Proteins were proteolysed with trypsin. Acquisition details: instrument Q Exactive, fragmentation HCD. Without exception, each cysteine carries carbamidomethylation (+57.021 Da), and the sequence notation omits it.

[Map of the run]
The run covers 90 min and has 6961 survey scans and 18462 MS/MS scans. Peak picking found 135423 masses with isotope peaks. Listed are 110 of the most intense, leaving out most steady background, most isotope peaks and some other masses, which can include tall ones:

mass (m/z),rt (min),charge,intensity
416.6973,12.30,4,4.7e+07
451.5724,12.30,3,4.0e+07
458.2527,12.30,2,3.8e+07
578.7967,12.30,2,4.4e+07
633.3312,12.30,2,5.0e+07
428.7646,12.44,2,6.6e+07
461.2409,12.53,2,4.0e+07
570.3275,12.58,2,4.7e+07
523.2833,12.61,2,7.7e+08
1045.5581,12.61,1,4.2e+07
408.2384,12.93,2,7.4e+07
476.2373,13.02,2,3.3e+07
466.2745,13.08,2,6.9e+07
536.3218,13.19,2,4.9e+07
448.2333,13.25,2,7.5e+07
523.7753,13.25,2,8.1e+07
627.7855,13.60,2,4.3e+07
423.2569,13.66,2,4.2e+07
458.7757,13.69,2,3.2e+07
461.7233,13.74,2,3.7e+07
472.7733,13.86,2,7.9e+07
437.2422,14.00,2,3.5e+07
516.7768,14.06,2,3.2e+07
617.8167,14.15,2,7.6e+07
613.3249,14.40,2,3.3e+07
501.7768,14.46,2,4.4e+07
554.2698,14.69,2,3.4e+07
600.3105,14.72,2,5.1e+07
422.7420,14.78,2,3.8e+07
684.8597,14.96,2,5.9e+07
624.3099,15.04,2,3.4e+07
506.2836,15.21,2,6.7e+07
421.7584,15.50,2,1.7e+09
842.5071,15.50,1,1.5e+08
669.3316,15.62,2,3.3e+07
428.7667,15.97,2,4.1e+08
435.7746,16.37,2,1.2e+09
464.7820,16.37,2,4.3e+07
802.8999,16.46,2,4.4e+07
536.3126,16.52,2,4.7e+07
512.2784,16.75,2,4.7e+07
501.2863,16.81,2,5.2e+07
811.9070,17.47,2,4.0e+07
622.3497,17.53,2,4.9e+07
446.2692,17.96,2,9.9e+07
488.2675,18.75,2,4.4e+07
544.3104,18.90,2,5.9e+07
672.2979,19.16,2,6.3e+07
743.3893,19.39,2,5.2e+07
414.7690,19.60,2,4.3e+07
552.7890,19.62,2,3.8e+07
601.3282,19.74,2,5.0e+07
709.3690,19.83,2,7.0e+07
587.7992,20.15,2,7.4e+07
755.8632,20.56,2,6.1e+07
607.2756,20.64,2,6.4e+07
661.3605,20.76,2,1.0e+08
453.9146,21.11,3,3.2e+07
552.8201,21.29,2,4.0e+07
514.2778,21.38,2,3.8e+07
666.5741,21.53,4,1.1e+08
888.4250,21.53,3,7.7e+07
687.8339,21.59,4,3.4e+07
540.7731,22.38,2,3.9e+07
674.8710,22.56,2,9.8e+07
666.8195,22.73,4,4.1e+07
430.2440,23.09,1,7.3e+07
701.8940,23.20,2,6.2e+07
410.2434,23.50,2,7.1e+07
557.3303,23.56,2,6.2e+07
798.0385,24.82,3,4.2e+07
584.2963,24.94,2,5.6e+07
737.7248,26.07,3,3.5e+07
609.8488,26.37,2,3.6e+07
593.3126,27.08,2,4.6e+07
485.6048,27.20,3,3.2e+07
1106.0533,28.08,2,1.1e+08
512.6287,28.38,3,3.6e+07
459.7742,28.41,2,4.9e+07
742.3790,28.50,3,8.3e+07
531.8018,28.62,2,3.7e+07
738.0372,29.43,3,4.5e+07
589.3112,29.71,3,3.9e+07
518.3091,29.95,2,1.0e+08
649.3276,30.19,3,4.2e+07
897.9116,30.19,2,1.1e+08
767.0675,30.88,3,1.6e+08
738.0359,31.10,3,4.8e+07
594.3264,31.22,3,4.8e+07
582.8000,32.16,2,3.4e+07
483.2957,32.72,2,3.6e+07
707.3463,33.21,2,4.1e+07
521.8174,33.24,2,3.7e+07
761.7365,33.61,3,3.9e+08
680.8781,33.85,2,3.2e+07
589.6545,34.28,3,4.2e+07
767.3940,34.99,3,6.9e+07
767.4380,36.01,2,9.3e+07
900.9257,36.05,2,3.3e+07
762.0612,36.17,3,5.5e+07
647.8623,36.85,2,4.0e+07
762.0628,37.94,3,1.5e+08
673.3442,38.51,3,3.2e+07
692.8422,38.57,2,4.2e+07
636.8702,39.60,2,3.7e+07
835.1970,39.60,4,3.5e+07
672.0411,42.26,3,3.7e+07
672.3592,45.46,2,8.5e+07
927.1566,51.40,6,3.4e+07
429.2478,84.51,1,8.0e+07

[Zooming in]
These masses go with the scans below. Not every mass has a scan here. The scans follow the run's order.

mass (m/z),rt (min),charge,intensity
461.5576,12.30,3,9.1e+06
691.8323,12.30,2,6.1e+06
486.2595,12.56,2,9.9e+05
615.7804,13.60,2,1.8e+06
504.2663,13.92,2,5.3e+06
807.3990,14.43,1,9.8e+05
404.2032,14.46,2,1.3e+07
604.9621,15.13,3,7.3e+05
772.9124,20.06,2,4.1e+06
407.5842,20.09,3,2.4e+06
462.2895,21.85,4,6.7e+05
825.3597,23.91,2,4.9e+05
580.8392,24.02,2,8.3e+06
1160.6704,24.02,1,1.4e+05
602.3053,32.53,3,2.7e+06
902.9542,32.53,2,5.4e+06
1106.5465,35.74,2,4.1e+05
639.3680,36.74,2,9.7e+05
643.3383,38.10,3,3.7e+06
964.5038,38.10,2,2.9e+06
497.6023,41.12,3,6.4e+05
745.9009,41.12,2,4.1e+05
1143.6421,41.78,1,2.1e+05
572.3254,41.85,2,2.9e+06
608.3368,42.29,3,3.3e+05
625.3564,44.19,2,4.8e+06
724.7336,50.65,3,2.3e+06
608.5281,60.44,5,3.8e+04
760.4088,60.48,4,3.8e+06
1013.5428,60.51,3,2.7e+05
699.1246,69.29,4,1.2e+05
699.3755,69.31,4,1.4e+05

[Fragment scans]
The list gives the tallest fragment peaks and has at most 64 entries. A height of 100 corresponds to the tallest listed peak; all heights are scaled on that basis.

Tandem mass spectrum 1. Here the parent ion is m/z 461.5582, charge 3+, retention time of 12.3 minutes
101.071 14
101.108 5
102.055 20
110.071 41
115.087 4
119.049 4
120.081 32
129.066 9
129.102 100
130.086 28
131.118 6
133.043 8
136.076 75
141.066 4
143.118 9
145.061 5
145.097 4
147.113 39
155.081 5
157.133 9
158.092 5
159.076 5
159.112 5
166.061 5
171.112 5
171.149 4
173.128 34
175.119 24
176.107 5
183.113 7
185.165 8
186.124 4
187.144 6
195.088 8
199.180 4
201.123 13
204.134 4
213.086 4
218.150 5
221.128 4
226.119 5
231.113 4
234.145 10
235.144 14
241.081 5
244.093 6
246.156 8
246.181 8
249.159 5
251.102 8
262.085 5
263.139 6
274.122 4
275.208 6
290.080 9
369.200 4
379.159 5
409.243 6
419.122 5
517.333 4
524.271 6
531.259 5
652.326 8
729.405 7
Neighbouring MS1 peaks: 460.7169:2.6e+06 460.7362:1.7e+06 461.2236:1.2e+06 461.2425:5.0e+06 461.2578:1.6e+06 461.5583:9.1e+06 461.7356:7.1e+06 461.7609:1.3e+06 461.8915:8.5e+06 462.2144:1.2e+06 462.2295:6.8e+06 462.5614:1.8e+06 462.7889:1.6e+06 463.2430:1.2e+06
Sequences that fit:
1. KLCEEAGADYVK (prob. 99%)
Fragment assignments: 129.102: y1-H2O+, 136.076: imm(Y), 147.113: y1+, 130.086: y1-NH3+, 102.055: imm(E), 652.326: y6+, 246.181: y2+, 133.043: imm(C(cam)), 524.271: y4+, 244.093: int(GAD), 409.243: y3+, 531.259: b4+, 419.122: int(CEE), 101.108: a1+

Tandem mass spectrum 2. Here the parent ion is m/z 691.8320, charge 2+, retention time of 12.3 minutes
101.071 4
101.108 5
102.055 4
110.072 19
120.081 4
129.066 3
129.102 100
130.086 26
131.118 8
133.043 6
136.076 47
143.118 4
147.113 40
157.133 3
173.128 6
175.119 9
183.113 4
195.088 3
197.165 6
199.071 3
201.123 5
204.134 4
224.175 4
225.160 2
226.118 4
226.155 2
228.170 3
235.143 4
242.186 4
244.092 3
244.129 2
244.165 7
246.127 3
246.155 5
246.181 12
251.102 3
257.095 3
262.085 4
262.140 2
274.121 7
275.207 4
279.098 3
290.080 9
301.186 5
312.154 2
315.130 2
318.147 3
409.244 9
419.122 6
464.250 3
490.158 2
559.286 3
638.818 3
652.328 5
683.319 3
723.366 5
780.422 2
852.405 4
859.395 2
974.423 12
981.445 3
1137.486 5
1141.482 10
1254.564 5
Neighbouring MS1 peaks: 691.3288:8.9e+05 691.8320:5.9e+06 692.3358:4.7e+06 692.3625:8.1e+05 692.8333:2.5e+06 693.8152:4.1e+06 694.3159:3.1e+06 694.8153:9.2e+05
The same neutral mass as scan 1, in a different charge state and at about the same time. Recurring here: that scan's y1+, y2+, y3+ and y6+.
Sequences that fit:
1. KLCEEAGADYVK (prob. 90%)
Fragment assignments: 129.102: y1-H2O+, 136.076: imm(Y), 147.113: y1+, 130.086: y1-NH3+, 974.423: b9+, 246.181: y2+, 1141.482: y10+, 290.080: int(CE), 409.244: y3+, 274.121: int(LC), 133.043: imm(C(cam)), 419.122: int(CEE), 101.108: a1+, 723.366: y7+, 1254.564: y11+, 652.328: y6+, 1137.486: b10+, 224.175: b2-H2O+, 101.071: int(AG-CO), 242.186: b2+, 102.055: imm(E), 852.405: y8+, 262.085: int(CE-CO), 981.445: y9+, 244.092: int(GAD), 683.319: precursor-NH3++, 251.102: int(DY-CO), 129.066: int(AG), 228.170: y2-H2O+, 246.127: int(LC-CO), 279.098: int(DY), 315.130: int(AGAD), 225.160: b2-NH3+, 490.158: int(CEEA), 859.395: b8+

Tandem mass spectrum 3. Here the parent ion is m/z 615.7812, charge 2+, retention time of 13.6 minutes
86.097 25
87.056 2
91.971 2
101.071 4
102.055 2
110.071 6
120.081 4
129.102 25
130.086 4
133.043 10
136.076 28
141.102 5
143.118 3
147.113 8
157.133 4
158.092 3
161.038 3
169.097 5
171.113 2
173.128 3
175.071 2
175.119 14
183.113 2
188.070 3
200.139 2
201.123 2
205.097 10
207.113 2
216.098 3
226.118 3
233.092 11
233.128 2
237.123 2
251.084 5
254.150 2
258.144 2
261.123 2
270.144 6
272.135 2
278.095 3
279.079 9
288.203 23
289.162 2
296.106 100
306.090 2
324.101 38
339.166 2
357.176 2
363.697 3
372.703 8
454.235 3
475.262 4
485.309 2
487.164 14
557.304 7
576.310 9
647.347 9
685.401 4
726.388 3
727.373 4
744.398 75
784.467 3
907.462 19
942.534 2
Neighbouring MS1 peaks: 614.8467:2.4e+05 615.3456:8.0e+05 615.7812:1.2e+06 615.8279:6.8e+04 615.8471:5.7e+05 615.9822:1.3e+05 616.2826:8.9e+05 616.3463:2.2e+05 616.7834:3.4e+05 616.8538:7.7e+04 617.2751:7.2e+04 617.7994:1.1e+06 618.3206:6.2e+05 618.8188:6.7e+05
Sequences that fit:
1. CYYPATSVNR (prob. 99%)
Fragment assignments: 296.106: a2+, 744.398: y7+, 324.101: b2+, 136.076: imm(Y), 907.462: y8+, 175.119: y1+, 487.164: b3+, 133.043: a1+, 647.347: y6+, 576.310: y5+, 372.703: y7++, 270.144: int(PAT), 169.097: int(PA), 141.102: int(PA-CO), 727.373: y7-NH3+, 475.262: y4+, 454.235: y8++, 363.697: y7-H2O++, 726.388: y7-H2O+, 158.092: y1-NH3+, 233.128: int(YP-CO), 306.090: b2-H2O+, 357.176: int(PATS), 261.123: int(YP), 87.056: imm(N), 272.135: y2-NH3+, 289.162: y2+

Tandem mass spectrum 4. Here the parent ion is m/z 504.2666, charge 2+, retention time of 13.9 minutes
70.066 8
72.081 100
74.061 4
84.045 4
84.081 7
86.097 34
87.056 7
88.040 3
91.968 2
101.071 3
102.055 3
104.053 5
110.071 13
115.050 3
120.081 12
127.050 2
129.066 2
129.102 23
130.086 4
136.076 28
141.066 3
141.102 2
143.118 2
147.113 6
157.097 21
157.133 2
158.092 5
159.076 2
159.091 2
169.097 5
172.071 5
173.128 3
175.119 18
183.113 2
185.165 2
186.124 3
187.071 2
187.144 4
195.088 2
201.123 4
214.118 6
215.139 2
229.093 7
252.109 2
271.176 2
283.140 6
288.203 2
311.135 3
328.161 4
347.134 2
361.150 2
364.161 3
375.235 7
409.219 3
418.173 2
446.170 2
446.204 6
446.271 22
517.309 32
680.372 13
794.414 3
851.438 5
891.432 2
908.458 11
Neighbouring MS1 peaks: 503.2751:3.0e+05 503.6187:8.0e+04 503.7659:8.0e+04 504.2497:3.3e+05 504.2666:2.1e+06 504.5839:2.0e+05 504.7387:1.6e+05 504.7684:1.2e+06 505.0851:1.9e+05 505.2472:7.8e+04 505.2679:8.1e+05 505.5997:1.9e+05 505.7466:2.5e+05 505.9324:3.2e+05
Sequences that fit:
1. VGGNYAASLR (prob. 99%)
Fragment assignments: 72.081: imm(V), 86.097: imm(L/I), 517.309: y5+, 136.076: imm(Y), 129.102: a2+, 446.271: y4+, 157.097: b2+, 175.119: y1+, 680.372: y6+, 908.458: y9+, 87.056: imm(N), 375.235: y3+, 229.093: int(GGN), 214.118: b3+, 172.071: int(GN), 851.438: y8+, 158.092: y1-NH3+, 328.161: b4+, 201.123: int(SL), 141.066: int(AS-H2O), 794.414: y7+, 311.135: b4-NH3+, 115.050: int(GG), 173.128: int(SL-CO), 186.124: a3+, 288.203: y2+, 271.176: y2-NH3+, 159.076: int(AS), 183.113: int(SL-H2O), 891.432: y9-NH3+

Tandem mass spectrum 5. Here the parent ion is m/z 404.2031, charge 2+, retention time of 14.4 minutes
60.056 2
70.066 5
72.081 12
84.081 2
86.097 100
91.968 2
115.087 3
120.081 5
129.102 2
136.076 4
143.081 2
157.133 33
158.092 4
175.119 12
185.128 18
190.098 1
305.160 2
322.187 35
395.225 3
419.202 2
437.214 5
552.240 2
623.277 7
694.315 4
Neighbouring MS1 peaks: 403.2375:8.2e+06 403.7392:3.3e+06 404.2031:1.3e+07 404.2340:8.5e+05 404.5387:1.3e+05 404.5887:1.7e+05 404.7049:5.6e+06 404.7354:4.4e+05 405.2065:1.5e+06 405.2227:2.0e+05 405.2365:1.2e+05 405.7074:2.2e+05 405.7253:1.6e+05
Sequences that fit:
1. LAADDFR (prob. 98%)
Fragment assignments: 86.097: imm(L/I), 322.187: y2+, 157.133: a2+, 185.128: b2+, 175.119: y1+, 623.277: y5+, 437.214: y3+, 120.081: imm(F), 694.315: y6+, 158.092: y1-NH3+, 115.087: int(AA-CO), 305.160: y2-NH3+, 552.240: y4+, 143.081: int(AA), 419.202: y3-H2O+

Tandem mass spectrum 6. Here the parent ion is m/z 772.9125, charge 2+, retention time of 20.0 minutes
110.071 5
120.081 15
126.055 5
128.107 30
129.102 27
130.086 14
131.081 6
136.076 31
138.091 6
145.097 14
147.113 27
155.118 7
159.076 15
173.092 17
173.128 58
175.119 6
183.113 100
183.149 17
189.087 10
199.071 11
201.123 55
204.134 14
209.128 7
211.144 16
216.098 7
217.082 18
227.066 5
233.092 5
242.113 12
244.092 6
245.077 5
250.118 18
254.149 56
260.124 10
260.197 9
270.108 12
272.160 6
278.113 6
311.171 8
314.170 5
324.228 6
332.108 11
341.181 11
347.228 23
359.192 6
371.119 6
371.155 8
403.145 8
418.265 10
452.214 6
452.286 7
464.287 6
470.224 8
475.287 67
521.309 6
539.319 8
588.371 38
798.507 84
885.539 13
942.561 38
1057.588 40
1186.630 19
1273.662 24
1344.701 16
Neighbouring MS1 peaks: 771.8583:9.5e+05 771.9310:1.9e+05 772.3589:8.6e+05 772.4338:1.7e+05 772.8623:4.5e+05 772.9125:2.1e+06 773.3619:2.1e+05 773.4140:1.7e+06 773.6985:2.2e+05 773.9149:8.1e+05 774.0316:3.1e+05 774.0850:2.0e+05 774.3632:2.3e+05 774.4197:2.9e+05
Sequences that fit: unidentified

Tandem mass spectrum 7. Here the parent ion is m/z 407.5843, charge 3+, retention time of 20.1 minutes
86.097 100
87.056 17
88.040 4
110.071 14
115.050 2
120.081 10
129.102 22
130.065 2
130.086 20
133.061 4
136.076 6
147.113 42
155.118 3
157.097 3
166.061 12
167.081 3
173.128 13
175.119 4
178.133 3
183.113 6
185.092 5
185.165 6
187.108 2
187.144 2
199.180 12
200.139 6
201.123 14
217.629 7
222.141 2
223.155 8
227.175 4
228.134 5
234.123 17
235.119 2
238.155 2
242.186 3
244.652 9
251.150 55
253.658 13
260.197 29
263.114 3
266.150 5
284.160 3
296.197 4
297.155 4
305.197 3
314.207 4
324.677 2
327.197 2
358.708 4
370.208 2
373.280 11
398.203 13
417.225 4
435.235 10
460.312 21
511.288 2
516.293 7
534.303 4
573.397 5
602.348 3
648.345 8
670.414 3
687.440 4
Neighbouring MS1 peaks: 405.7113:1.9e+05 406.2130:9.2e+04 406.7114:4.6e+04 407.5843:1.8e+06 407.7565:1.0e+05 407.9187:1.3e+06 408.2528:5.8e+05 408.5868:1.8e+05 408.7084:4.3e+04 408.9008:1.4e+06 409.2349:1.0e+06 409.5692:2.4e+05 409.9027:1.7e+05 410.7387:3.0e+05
Sequences that fit: no peptide assigned

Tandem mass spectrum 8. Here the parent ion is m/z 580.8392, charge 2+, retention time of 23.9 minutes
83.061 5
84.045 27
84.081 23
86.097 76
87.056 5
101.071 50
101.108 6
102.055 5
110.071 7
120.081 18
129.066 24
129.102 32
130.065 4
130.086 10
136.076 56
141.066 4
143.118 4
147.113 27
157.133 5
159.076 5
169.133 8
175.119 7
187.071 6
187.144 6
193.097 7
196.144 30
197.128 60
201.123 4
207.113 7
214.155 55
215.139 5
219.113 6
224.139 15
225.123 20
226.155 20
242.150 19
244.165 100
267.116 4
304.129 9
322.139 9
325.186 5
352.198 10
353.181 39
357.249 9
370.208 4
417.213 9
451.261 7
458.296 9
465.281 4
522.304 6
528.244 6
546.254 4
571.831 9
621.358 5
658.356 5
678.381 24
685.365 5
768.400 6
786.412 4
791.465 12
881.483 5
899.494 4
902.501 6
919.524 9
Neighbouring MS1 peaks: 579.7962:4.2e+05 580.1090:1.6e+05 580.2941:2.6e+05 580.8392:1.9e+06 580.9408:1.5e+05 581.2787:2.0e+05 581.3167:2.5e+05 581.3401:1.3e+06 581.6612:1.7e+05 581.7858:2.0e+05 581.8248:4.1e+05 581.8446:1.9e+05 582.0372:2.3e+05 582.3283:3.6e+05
Sequences that fit:
1. QIQLGYTLPK (prob. 99%)
Fragment assignments: 244.165: y2+, 86.097: imm(L/I), 197.128: int(TL-H2O), 136.076: imm(Y), 214.155: a2+, 101.071: a1+, 353.181: b3-NH3+, 129.102: y1-H2O+, 147.113: y1+, 84.045: imm(Q-NH3), 678.381: y6+, 84.081: imm(K-NH3), 226.155: y2-H2O+, 225.123: b2-NH3+, 242.150: b2+, 224.139: b2-H2O+, 791.465: y7+, 130.086: y1-NH3+, 352.198: b3-H2O+, 322.139: int(GYT), 304.129: int(GYT-H2O), 571.831: precursor-H2O++, 357.249: y3+, 458.296: y4+, 919.524: y8+, 451.261: y8-H2O++, 522.304: b5-H2O+, 101.108: imm(K), 187.144: int(TL-CO), 902.501: y8-NH3+, 621.358: y5+, 215.139: int(TL), 685.365: b6-H2O+, 370.208: b3+, 786.412: b7-H2O+, 899.494: b8-H2O+, 465.281: b4-H2O+

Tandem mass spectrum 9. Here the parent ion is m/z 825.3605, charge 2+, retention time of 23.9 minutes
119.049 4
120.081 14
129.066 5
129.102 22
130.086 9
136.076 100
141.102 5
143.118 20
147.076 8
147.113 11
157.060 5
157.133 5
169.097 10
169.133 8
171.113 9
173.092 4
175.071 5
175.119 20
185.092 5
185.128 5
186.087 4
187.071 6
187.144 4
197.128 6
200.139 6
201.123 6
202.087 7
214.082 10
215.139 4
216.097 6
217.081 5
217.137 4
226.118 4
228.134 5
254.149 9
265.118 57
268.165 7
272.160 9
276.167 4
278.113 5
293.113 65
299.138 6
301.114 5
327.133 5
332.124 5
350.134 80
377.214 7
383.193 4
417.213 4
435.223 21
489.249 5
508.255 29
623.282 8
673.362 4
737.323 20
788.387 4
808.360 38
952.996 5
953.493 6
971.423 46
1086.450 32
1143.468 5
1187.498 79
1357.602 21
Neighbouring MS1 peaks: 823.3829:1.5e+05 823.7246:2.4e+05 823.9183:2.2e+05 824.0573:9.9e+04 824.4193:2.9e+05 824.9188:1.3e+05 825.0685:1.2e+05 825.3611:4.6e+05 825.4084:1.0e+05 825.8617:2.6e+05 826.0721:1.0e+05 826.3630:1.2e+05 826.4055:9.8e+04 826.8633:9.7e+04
Sequences that fit:
1. YEGITDYANDMTTR (prob. 99%)
Fragment assignments: 136.076: imm(Y), 350.134: b3+, 1187.498: y10+, 293.113: b2+, 265.118: a2+, 971.423: y8+, 808.360: y7+, 1086.450: y9+, 508.255: y4+, 1357.602: y12+, 175.119: y1+, 737.323: y6+, 143.118: int(GI-CO), 272.160: int(GIT), 171.113: int(GI), 254.149: int(GIT-H2O), 623.282: y5+, 377.214: y3+, 197.128: int(IT-H2O), 187.071: int(EG), 301.114: int(AND), 217.081: int(TD), 332.124: b3-H2O+, 276.167: y2+, 187.144: int(IT-CO), 215.139: int(IT), 186.087: int(AN)

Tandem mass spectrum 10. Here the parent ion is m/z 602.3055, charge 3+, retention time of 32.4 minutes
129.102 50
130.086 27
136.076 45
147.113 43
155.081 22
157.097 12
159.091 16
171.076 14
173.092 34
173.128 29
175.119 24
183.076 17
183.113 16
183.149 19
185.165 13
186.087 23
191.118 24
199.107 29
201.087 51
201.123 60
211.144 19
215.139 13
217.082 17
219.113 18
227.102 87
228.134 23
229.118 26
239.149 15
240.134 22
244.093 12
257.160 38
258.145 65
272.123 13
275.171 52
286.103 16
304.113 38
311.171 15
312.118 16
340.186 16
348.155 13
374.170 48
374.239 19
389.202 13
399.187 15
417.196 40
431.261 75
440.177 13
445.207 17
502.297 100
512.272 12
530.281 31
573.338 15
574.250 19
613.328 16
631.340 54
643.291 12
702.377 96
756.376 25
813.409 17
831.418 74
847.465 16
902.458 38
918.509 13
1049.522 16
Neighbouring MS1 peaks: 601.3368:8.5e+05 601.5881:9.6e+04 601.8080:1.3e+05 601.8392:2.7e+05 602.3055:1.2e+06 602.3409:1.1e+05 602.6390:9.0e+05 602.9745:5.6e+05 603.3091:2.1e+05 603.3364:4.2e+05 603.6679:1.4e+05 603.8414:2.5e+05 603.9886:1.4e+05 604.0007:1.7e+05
Sequences that fit:
1. LSTDLPEFAEAEAGVQK (prob. 99%)
Fragment assignments: 502.297: y5+, 702.377: y7+, 227.102: int(PE), 431.261: y4+, 831.418: y8+, 258.145: y2-NH3+, 201.123: b2+, 631.340: y6+, 275.171: y2+, 201.087: int(AE), 129.102: y1-H2O+, 374.170: int(PEF), 147.113: y1+, 417.196: b4+, 304.113: int(STD), 257.160: y2-H2O+, 902.458: y9+, 173.092: int(AE-CO), 530.281: b5+, 199.107: int(PE-CO), 173.128: a2+, 130.086: y1-NH3+, 229.118: int(DL), 756.376: b7+, 191.118: int(FA-CO), 228.134: int(VQ), 183.149: int(LP-CO), 574.250: int(PEFAE), 211.144: int(LP), 374.239: y3+, 219.113: int(FA), 183.076: int(AE-H2O), 445.207: int(PEFA), 217.082: int(TD), 813.409: y8-H2O+, 340.186: int(LPE), 1049.522: y10+, 613.328: y6-H2O+, 183.113: b2-H2O+, 286.103: int(STD-H2O), 399.187: b4-H2O+, 389.202: a4+, 272.123: int(AEA), 348.155: int(EFA), 512.272: b5-H2O+, 157.097: int(GV)

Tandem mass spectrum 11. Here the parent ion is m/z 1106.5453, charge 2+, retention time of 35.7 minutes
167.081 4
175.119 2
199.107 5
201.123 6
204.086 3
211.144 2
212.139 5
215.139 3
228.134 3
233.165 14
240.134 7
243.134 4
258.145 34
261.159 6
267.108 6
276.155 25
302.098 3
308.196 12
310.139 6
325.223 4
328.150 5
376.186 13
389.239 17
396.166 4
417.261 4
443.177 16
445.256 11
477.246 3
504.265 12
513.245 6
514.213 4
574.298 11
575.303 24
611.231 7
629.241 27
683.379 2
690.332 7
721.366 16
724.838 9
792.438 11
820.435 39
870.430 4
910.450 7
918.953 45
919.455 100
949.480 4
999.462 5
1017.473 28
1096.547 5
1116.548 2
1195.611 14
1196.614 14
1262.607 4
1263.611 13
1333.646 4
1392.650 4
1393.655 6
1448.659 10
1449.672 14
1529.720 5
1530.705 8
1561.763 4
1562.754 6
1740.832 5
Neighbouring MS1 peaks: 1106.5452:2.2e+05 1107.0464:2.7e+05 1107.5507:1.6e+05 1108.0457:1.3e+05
Sequences that fit: no confident match

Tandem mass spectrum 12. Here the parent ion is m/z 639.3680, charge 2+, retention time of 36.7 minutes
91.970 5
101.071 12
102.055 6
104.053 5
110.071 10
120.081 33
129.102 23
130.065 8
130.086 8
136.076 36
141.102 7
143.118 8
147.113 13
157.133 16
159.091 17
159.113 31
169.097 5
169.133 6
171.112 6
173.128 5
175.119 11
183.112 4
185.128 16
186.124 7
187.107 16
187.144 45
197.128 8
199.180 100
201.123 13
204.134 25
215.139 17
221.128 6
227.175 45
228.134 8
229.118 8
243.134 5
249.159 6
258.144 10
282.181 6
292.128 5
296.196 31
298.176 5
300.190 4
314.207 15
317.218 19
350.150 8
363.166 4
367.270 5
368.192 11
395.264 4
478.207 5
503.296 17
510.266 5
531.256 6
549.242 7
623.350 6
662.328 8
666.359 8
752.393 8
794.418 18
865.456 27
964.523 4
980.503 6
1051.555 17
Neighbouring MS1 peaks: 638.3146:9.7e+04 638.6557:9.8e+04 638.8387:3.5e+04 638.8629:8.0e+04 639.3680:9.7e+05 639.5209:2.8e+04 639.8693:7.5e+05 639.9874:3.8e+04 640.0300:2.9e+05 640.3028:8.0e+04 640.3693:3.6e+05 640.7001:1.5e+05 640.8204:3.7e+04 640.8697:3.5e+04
Sequences that fit:
1. LLSVAGAYWLGK (prob. 99%)
Fragment assignments: 199.180: a2+, 227.175: b2+, 136.076: imm(Y), 296.196: b3-H2O+, 865.456: y8+, 204.134: y2+, 129.102: y1-H2O+, 317.218: y3+, 794.418: y7+, 1051.555: y10+, 159.091: imm(W), 503.296: y4+, 187.107: y2-NH3+, 314.207: b3+, 201.123: int(LS), 147.113: y1+, 258.144: int(SVA), 666.359: y5+, 143.118: int(VA-CO), 130.086: y1-NH3+, 228.134: int(VAG), 350.150: int(YW), 186.124: y2-H2O+, 171.112: int(VA), 292.128: int(GAY), 478.207: int(GAYW), 173.128: int(LS-CO), 964.523: y9+, 183.112: int(LS-H2O), 363.166: int(AGAY), 300.190: y3-NH3+, 395.264: b4-H2O+
Likely co-fragmented peptide: LALDLEIATYR (2+), giving 175.119: y1+, 185.128: b2+, 510.266: y4+, 623.350: y5+, 752.393: y6+, 980.503: y8+

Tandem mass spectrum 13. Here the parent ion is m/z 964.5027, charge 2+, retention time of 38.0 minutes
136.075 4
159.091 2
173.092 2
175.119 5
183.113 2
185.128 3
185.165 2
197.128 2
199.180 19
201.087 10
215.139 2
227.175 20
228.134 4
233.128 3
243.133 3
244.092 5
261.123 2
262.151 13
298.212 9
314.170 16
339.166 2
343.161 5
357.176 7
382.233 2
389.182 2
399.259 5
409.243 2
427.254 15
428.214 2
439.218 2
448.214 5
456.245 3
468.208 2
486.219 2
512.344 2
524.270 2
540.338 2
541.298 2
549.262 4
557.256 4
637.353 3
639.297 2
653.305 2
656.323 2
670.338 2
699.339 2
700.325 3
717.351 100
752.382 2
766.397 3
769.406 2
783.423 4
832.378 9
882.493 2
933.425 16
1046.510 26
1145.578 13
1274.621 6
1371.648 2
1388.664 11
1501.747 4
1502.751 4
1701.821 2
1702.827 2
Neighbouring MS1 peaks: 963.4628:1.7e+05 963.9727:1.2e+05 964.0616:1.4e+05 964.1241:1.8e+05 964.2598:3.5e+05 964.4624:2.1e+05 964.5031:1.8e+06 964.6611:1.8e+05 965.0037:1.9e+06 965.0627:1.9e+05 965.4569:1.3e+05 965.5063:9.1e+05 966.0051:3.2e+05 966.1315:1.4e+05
Sequences that fit:
1. LIAELNEVLTDPATGESR (prob. 99%)
Fragment assignments: 717.351: y7+, 1046.510: y10+, 227.175: b2+, 199.180: a2+, 933.425: y9+, 314.170: int(IAE), 427.254: b4+, 262.151: y2+, 1145.578: y11+, 1388.664: y13+, 201.087: int(AE), 832.378: y8+, 298.212: b3+, 357.176: int(ELN), 1274.621: y12+, 244.092: int(NE), 399.259: a4+, 448.214: y4+, 175.119: y1+, 343.161: int(NEV), 228.134: int(LN), 549.262: y5+, 1502.751: y14+ isotope, 1501.747: y14+, 783.423: b7+, 243.133: int(EL), 456.245: int(LNEV), 700.325: y7-NH3+, 766.397: b7-NH3+, 185.128: int(IA), 637.353: b6-NH3+, 512.344: a5+, 699.339: y7-H2O+, 339.166: int(ELN-H2O), 1371.648: y13-NH3+, 882.493: b8+, 173.092: int(AT), 428.214: int(AELN), 215.139: int(LT), 540.338: b5+, 1702.827: y16+ isotope, 486.219: int(ELNE), 409.243: b4-H2O+, 1701.821: y16+, 197.128: int(LT-H2O)

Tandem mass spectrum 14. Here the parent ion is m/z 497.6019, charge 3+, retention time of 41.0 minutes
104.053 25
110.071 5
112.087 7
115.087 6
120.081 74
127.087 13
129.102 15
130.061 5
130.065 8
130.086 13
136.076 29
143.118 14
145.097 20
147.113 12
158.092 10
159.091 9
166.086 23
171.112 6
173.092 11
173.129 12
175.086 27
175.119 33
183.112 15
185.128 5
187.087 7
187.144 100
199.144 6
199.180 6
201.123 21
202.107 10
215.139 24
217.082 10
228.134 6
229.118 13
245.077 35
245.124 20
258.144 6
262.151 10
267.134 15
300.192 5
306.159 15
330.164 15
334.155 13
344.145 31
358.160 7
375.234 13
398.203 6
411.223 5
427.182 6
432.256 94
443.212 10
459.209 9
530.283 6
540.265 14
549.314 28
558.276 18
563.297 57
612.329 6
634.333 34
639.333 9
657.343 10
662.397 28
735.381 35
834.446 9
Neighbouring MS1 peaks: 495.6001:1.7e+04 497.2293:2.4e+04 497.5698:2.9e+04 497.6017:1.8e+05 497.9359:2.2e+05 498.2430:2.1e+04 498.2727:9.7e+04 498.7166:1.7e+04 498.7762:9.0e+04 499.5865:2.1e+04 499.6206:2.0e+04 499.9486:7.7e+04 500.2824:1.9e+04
Sequences that fit:
1. TLDEVVVTAMGISR (prob. 99%)
Fragment assignments: 187.144: a2+, 432.256: y4+, 563.297: y5+, 735.381: y7+, 245.077: int(DE), 634.333: y6+, 175.119: y1+, 344.145: int(DEV), 104.053: imm(M), 215.139: b2+, 201.123: int(VT), 145.097: int(TA-CO), 245.124: y2-NH3+, 558.276: b5+, 183.112: int(VT-H2O), 330.164: b3+, 540.265: b5-H2O+, 143.118: int(GI-CO), 229.118: int(LD), 375.234: y3+, 173.129: int(VT-CO), 173.092: int(TA), 158.092: y1-NH3+, 262.151: y2+, 443.212: int(DEVV), 217.082: int(DE-CO), 657.343: b6+, 834.446: y8+, 639.333: b6-H2O+, 459.209: b4+, 112.087: imm(R-NH3), 358.160: int(LDE), 171.112: int(GI), 258.144: int(GIS), 530.283: a5+, 199.144: int(VV), 300.192: int(VVT)

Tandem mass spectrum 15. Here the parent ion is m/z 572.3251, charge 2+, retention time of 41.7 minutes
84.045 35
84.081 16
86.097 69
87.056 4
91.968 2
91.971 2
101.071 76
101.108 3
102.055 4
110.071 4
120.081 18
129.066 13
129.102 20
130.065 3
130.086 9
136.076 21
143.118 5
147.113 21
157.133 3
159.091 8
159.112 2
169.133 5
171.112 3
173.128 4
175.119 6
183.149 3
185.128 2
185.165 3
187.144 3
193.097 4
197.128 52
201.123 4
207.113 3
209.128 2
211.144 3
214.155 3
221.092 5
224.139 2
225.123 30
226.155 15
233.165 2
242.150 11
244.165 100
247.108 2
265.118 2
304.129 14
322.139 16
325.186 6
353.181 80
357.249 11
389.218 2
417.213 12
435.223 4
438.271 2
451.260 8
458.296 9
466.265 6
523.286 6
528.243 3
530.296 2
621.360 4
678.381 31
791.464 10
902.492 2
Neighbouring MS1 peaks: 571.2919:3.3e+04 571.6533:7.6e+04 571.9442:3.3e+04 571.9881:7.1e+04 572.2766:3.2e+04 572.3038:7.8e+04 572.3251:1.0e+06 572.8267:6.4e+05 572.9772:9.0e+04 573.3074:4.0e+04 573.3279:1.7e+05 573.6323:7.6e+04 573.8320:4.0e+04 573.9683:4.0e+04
Against scan 8, the neutral mass is about 17.03 Da lighter. The peaks in common include scan 8's y1+, y2+, y3+, y4+, y5+, y6+ and y7+. Moved by the same mass: scan 8's b2+ to 225.123, b3+ to 353.181.
Sequences that fit:
1. [Gln->pyro-Glu]-QIQLGYTLPK (prob. 99%)
Fragment assignments: 244.165: y2+, 353.181: b3+, 101.071: imm(Q), 86.097: imm(L/I), 197.128: a2+, 84.045: a1+, 678.381: y6+, 225.123: b2+, 147.113: y1+, 136.076: imm(Y), 129.102: y1-H2O+, 322.139: int(GYT), 84.081: imm(K-NH3), 226.155: y2-H2O+, 304.129: int(GYT-H2O), 357.249: y3+, 242.150: int(IQ), 791.464: y7+, 130.086: y1-NH3+, 458.296: y4+, 451.260: y8-H2O++, 325.186: a3+, 466.265: b4+, 523.286: b5+, 221.092: int(GY), 143.118: int(LG-CO), 621.360: y5+, 193.097: int(GY-CO), 435.223: int(LGYT), 183.149: int(LP-CO), 214.155: int(IQ-CO), 101.108: imm(K), 171.112: int(LG), 211.144: int(LP), 207.113: b2-H2O+, 438.271: a4+, 247.108: int(YT-H2O), 265.118: int(YT), 902.492: y8-NH3+

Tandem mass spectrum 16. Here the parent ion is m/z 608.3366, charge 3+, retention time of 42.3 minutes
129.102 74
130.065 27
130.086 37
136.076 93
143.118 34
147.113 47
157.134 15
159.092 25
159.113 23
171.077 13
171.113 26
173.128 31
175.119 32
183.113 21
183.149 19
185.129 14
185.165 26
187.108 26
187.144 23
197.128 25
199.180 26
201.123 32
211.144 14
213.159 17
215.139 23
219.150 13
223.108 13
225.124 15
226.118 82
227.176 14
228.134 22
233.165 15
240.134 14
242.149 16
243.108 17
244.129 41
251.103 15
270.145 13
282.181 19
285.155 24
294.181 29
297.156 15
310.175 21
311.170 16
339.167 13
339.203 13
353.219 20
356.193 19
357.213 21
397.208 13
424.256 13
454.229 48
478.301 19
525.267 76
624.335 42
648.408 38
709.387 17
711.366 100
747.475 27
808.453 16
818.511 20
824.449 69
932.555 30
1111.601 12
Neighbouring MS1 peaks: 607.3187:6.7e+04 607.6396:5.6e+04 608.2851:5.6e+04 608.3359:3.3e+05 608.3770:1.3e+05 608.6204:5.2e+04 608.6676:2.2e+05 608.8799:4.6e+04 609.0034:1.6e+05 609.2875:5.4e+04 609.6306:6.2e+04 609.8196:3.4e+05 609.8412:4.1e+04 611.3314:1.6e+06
Sequences that fit:
1. GSVLLNGASTVLSVAGSYK (prob. 99%)
Fragment assignments: 711.366: y7+, 136.076: imm(Y), 226.118: b3-H2O+, 525.267: y5+, 129.102: y1-H2O+, 824.449: y8+, 454.229: y4+, 147.113: y1+, 624.335: y6+, 244.129: b3+, 130.086: y1-NH3+, 143.118: int(VA-CO), 201.123: int(TV), 173.128: int(TV-CO), 187.108: int(SV), 199.180: int(LL-CO), 171.113: int(VA), 185.165: int(VL-CO), 285.155: int(LNG), 159.113: int(SV-CO), 228.134: int(LN), 357.213: b4+, 310.175: y2+, 183.113: int(TV-H2O), 356.193: int(LNGA), 243.108: int(NGA), 213.159: int(VL), 251.103: int(SY), 227.176: int(LL), 397.208: y3+, 223.108: int(SY-CO), 339.203: b4-H2O+, 1111.601: y11+

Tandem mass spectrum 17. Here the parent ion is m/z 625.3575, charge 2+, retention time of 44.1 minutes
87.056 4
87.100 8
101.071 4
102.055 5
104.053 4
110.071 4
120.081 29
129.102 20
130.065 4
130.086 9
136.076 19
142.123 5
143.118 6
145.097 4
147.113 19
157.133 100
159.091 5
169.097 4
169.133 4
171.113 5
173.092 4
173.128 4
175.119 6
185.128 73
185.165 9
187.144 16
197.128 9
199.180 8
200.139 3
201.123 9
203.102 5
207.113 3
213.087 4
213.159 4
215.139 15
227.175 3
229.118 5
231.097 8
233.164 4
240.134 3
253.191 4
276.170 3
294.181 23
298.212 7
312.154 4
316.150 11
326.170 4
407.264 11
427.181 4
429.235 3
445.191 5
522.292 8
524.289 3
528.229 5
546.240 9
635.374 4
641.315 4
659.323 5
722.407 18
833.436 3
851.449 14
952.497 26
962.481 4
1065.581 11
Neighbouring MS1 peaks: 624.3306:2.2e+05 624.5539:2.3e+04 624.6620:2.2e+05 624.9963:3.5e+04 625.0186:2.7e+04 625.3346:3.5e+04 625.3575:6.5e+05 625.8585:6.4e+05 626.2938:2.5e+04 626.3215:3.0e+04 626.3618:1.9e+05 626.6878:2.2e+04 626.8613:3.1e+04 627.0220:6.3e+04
Sequences that fit:
1. ALLTESLDIFK (prob. 99%)
Fragment assignments: 157.133: a2+, 185.128: b2+, 120.081: imm(F), 952.497: y8+, 294.181: y2+, 129.102: y1-H2O+, 147.113: y1+, 722.407: y6+, 187.144: int(LT-CO), 215.139: int(LT), 851.449: y7+, 407.264: y3+, 316.150: int(SLD), 1065.581: y9+, 130.086: y1-NH3+, 201.123: int(SL), 197.128: int(LT-H2O), 522.292: y4+, 231.097: int(TE), 199.180: int(LL-CO), 298.212: b3+, 102.055: imm(E), 229.118: int(LD), 445.191: int(ESLD), 203.102: int(TE-CO), 213.087: int(TE-H2O), 635.374: y5+, 173.128: int(SL-CO), 833.436: y7-H2O+, 429.235: int(SLDI), 276.170: y2-H2O+, 524.289: y9-H2O++, 227.175: int(LL)

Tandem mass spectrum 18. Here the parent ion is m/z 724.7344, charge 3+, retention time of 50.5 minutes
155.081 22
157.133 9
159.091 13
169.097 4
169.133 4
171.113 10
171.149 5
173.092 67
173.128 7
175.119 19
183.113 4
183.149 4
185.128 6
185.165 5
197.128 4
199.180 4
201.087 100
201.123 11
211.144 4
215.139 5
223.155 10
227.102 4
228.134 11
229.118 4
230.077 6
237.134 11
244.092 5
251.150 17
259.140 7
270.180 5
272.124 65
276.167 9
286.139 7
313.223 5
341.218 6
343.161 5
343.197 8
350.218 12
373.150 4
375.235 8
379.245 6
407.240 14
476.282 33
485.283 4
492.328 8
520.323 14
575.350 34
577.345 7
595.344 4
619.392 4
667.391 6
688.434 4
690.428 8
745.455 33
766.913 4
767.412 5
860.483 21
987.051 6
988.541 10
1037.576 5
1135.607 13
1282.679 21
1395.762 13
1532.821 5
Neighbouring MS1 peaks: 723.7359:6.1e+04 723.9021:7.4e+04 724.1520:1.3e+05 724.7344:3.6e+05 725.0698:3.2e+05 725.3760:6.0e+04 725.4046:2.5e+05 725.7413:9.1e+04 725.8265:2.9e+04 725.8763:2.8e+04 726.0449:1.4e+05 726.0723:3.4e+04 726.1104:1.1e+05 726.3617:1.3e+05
Sequences that fit:
1. AEAVGLVHLFFQDGLVTVTR (prob. 99%)
Fragment assignments: 201.087: b2+, 173.092: a2+, 272.124: b3+, 575.350: y5+, 476.282: y4+, 745.455: y7+, 860.483: y8+, 1282.679: y11+, 175.119: y1+, 251.150: int(HL), 407.240: int(GLVH), 1135.607: y10+, 1395.762: y12+, 350.218: int(LVH), 201.123: int(VT), 228.134: int(AVG), 237.134: int(VH), 223.155: int(HL-CO), 171.113: int(AV), 988.541: y9+, 276.167: y2+, 375.235: y3+, 259.140: y2-NH3+, 173.128: int(VT-CO), 286.139: int(DGL), 341.218: int(AVGL), 767.412: y13++ isotope, 270.180: int(VGL), 1532.821: y13+, 244.092: int(QD), 1037.576: b10+, 688.434: y6+, 183.113: int(VT-H2O), 766.913: y13++

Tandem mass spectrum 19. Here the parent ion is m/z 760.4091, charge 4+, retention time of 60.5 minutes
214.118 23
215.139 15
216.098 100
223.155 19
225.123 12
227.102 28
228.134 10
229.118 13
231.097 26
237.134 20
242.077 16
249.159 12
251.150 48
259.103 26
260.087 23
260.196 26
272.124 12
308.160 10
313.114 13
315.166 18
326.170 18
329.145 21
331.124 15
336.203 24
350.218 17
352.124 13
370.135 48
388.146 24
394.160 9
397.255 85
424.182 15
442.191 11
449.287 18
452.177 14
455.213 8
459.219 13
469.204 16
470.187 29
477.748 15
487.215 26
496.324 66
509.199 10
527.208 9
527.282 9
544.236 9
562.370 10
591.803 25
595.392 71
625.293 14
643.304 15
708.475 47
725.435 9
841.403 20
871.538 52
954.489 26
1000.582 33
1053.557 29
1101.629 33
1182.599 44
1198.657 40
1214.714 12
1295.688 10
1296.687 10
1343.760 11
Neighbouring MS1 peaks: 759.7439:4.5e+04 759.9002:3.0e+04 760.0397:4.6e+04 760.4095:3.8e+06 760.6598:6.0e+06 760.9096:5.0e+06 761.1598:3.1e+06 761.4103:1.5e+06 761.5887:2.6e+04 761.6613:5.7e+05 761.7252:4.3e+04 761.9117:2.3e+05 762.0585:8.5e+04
Sequences that fit:
1. GVGDSQVPEIDRTELVELTEYLVVHLK (prob. 99%)
Fragment assignments: 397.255: y3+, 595.392: y5+, 496.324: y4+, 871.538: y7+, 708.475: y6+, 1198.657: y20++, 1000.582: y8+, 1101.629: y9+, 260.196: y2+, 388.146: int(GDSQ), 336.203: int(VVH), 260.087: int(GDS), 214.118: b3+, 329.145: b4+, 315.166: int(SQV), 449.287: int(LVVH), 326.170: int(VPE), 350.218: int(VHL), 242.077: int(GDS-H2O), 643.304: b7+, 331.124: int(DSQ), 625.293: b7-H2O+, 313.114: int(DSQ-H2O), 272.124: int(VGD), 1214.714: y10+, 1343.760: y11+, 308.160: int(VPE-H2O), 544.236: b6+, 394.160: int(TEY), 527.208: b6-NH3+, 455.213: int(PEID)

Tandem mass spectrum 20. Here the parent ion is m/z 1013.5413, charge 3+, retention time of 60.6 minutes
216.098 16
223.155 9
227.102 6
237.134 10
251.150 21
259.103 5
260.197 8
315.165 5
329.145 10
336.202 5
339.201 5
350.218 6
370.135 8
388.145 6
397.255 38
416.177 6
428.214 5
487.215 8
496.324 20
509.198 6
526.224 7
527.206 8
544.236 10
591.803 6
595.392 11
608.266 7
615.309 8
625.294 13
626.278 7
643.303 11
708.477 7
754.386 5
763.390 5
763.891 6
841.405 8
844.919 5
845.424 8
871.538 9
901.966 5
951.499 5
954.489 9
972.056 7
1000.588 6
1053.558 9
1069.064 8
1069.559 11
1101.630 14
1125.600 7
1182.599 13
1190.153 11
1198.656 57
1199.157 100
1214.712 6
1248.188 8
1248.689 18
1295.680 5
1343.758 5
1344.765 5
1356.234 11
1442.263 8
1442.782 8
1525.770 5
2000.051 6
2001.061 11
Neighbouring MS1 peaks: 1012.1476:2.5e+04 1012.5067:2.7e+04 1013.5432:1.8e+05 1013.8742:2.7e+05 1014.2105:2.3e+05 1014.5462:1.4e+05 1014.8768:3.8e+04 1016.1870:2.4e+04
Same neutral mass as scan 19, at another charge and at about the same time. Recurring here: scan 19's y5+, y6+, y7+, y8+, y9+, y10+, y11+ and y20++.
Sequences that fit:
1. GVGDSQVPEIDRTELVELTEYLVVHLK (prob. 99%)
Fragment assignments: 1199.157: y20++ isotope, 1198.656: y20++, 397.255: y3+, 496.324: y4+, 1248.689: y21++ isotope, 1101.630: y9+, 625.294: b7-H2O+, 643.303: b7+, 1190.153: y20-NH3++, 595.392: y5+, 544.236: b6+, 329.145: b4+, 871.538: y7+, 527.206: b6-NH3+, 1248.188: y21++, 260.197: y2+, 615.309: a7+, 708.477: y6+, 526.224: b6-H2O+, 626.278: b7-NH3+, 350.218: int(VHL), 1000.588: y8+, 1214.712: y10+, 416.177: b5+, 388.145: int(GDSQ), 1344.765: y11+ isotope, 315.165: int(SQV), 336.202: int(VVH), 1343.758: y11+

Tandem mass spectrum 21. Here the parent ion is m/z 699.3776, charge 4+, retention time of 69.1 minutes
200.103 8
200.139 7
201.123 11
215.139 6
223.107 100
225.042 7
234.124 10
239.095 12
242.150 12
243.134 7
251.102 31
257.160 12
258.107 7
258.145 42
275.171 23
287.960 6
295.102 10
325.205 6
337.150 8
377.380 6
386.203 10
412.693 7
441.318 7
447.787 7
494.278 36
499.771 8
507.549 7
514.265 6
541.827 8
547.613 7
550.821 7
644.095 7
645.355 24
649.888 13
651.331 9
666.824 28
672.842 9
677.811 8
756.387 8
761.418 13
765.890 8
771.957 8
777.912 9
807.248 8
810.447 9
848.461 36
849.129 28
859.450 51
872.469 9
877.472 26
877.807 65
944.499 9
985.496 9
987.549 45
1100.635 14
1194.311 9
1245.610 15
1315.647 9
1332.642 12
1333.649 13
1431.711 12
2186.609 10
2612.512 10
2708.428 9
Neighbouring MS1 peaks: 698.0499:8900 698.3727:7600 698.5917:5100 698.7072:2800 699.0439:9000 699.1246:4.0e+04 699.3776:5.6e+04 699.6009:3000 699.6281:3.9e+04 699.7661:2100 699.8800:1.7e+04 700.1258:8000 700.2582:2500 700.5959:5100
Sequences that fit:
1. YSNFDILRDELEVVLKDVLQEQK selected as M+1 (prob. 85%)
2. none of these (prob. 15%)
Fragment assignments: 223.107: a2+, 877.807: y22+++ isotope, 859.450: y7+, 987.549: y8+, 258.145: y2-NH3+, 494.278: y8++, 848.461: y21+++, 251.102: b2+, 877.472: y22+++, 645.355: y5+, 275.171: y2+, 1100.635: y9+, 649.888: y11++, 761.418: y19+++, 242.150: int(LQ), 257.160: y2-H2O+, 386.203: y3-H2O+, 810.447: y20+++, 337.150: a3+, 243.134: int(EL), 258.107: int(QE), 550.821: y9++, 215.139: int(EL-CO), 514.265: y4-H2O+

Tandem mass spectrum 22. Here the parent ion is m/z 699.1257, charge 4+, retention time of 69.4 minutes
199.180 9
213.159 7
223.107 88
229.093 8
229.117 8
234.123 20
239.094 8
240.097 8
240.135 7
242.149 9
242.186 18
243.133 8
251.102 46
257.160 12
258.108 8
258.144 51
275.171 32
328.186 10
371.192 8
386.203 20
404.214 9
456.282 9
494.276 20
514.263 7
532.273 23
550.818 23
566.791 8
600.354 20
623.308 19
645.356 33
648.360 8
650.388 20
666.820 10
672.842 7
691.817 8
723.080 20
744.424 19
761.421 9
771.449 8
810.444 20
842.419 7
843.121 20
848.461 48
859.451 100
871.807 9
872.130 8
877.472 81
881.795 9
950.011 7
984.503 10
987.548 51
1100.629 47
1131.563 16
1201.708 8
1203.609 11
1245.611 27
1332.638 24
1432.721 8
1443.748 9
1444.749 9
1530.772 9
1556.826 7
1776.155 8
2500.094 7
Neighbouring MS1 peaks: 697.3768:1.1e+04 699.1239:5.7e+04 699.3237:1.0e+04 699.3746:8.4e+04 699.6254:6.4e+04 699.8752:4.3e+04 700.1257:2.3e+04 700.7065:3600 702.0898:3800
Sequences that fit:
1. YSNFDILRDELEVVLKDVLQEQK (prob. 99%)
Fragment assignments: 859.451: y7+, 223.107: a2+, 877.472: y22+++, 258.144: y2-NH3+, 987.548: y8+, 848.461: y21+++, 1100.629: y9+, 251.102: b2+, 645.356: y5+, 275.171: y2+, 532.273: y4+, 550.818: y9++, 810.444: y20+++, 386.203: y3-H2O+, 600.354: y10++, 723.080: y18+++, 494.276: y8++, 744.424: y6+, 242.186: int(LK), 257.160: y2-H2O+, 328.186: int(EVV), 456.282: int(VLKD), 242.149: int(LQ), 761.421: y19+++, 404.214: y3+, 371.192: int(LQE), 243.133: int(EL), 240.097: int(QE-H2O), 258.108: int(QE), 229.117: int(DI), 213.159: int(VL), 842.419: y7-NH3+, 514.263: y4-H2O+

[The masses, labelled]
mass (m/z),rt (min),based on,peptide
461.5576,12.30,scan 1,KLCEEAGADYVK
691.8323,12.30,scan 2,KLCEEAGADYVK
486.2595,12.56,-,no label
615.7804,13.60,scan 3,CYYPATSVNR
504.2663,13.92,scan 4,VGGNYAASLR
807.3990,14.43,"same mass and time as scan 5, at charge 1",LAADDFR
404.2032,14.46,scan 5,LAADDFR
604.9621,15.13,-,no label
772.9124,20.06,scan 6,no label
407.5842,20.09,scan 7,no label
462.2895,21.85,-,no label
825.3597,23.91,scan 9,YEGITDYANDMTTR
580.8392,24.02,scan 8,QIQLGYTLPK
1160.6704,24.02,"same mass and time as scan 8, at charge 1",QIQLGYTLPK
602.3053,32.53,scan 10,LSTDLPEFAEAEAGVQK
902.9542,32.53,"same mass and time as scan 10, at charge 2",LSTDLPEFAEAEAGVQK
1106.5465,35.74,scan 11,no label
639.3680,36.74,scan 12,LLSVAGAYWLGK
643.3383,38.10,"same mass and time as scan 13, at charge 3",LIAELNEVLTDPATGESR
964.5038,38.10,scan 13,LIAELNEVLTDPATGESR
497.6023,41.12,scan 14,TLDEVVVTAMGISR
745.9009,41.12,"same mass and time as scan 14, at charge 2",TLDEVVVTAMGISR
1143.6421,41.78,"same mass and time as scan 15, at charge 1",[Gln->pyro-Glu]-QIQLGYTLPK
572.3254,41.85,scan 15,[Gln->pyro-Glu]-QIQLGYTLPK
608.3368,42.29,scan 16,GSVLLNGASTVLSVAGSYK
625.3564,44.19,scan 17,ALLTESLDIFK
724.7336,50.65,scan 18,AEAVGLVHLFFQDGLVTVTR
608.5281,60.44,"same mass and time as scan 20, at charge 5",GVGDSQVPEIDRTELVELTEYLVVHLK
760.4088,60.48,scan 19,GVGDSQVPEIDRTELVELTEYLVVHLK
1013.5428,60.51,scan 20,GVGDSQVPEIDRTELVELTEYLVVHLK
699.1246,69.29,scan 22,YSNFDILRDELEVVLKDVLQEQK
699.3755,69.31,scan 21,YSNFDILRDELEVVLKDVLQEQK selected as M+1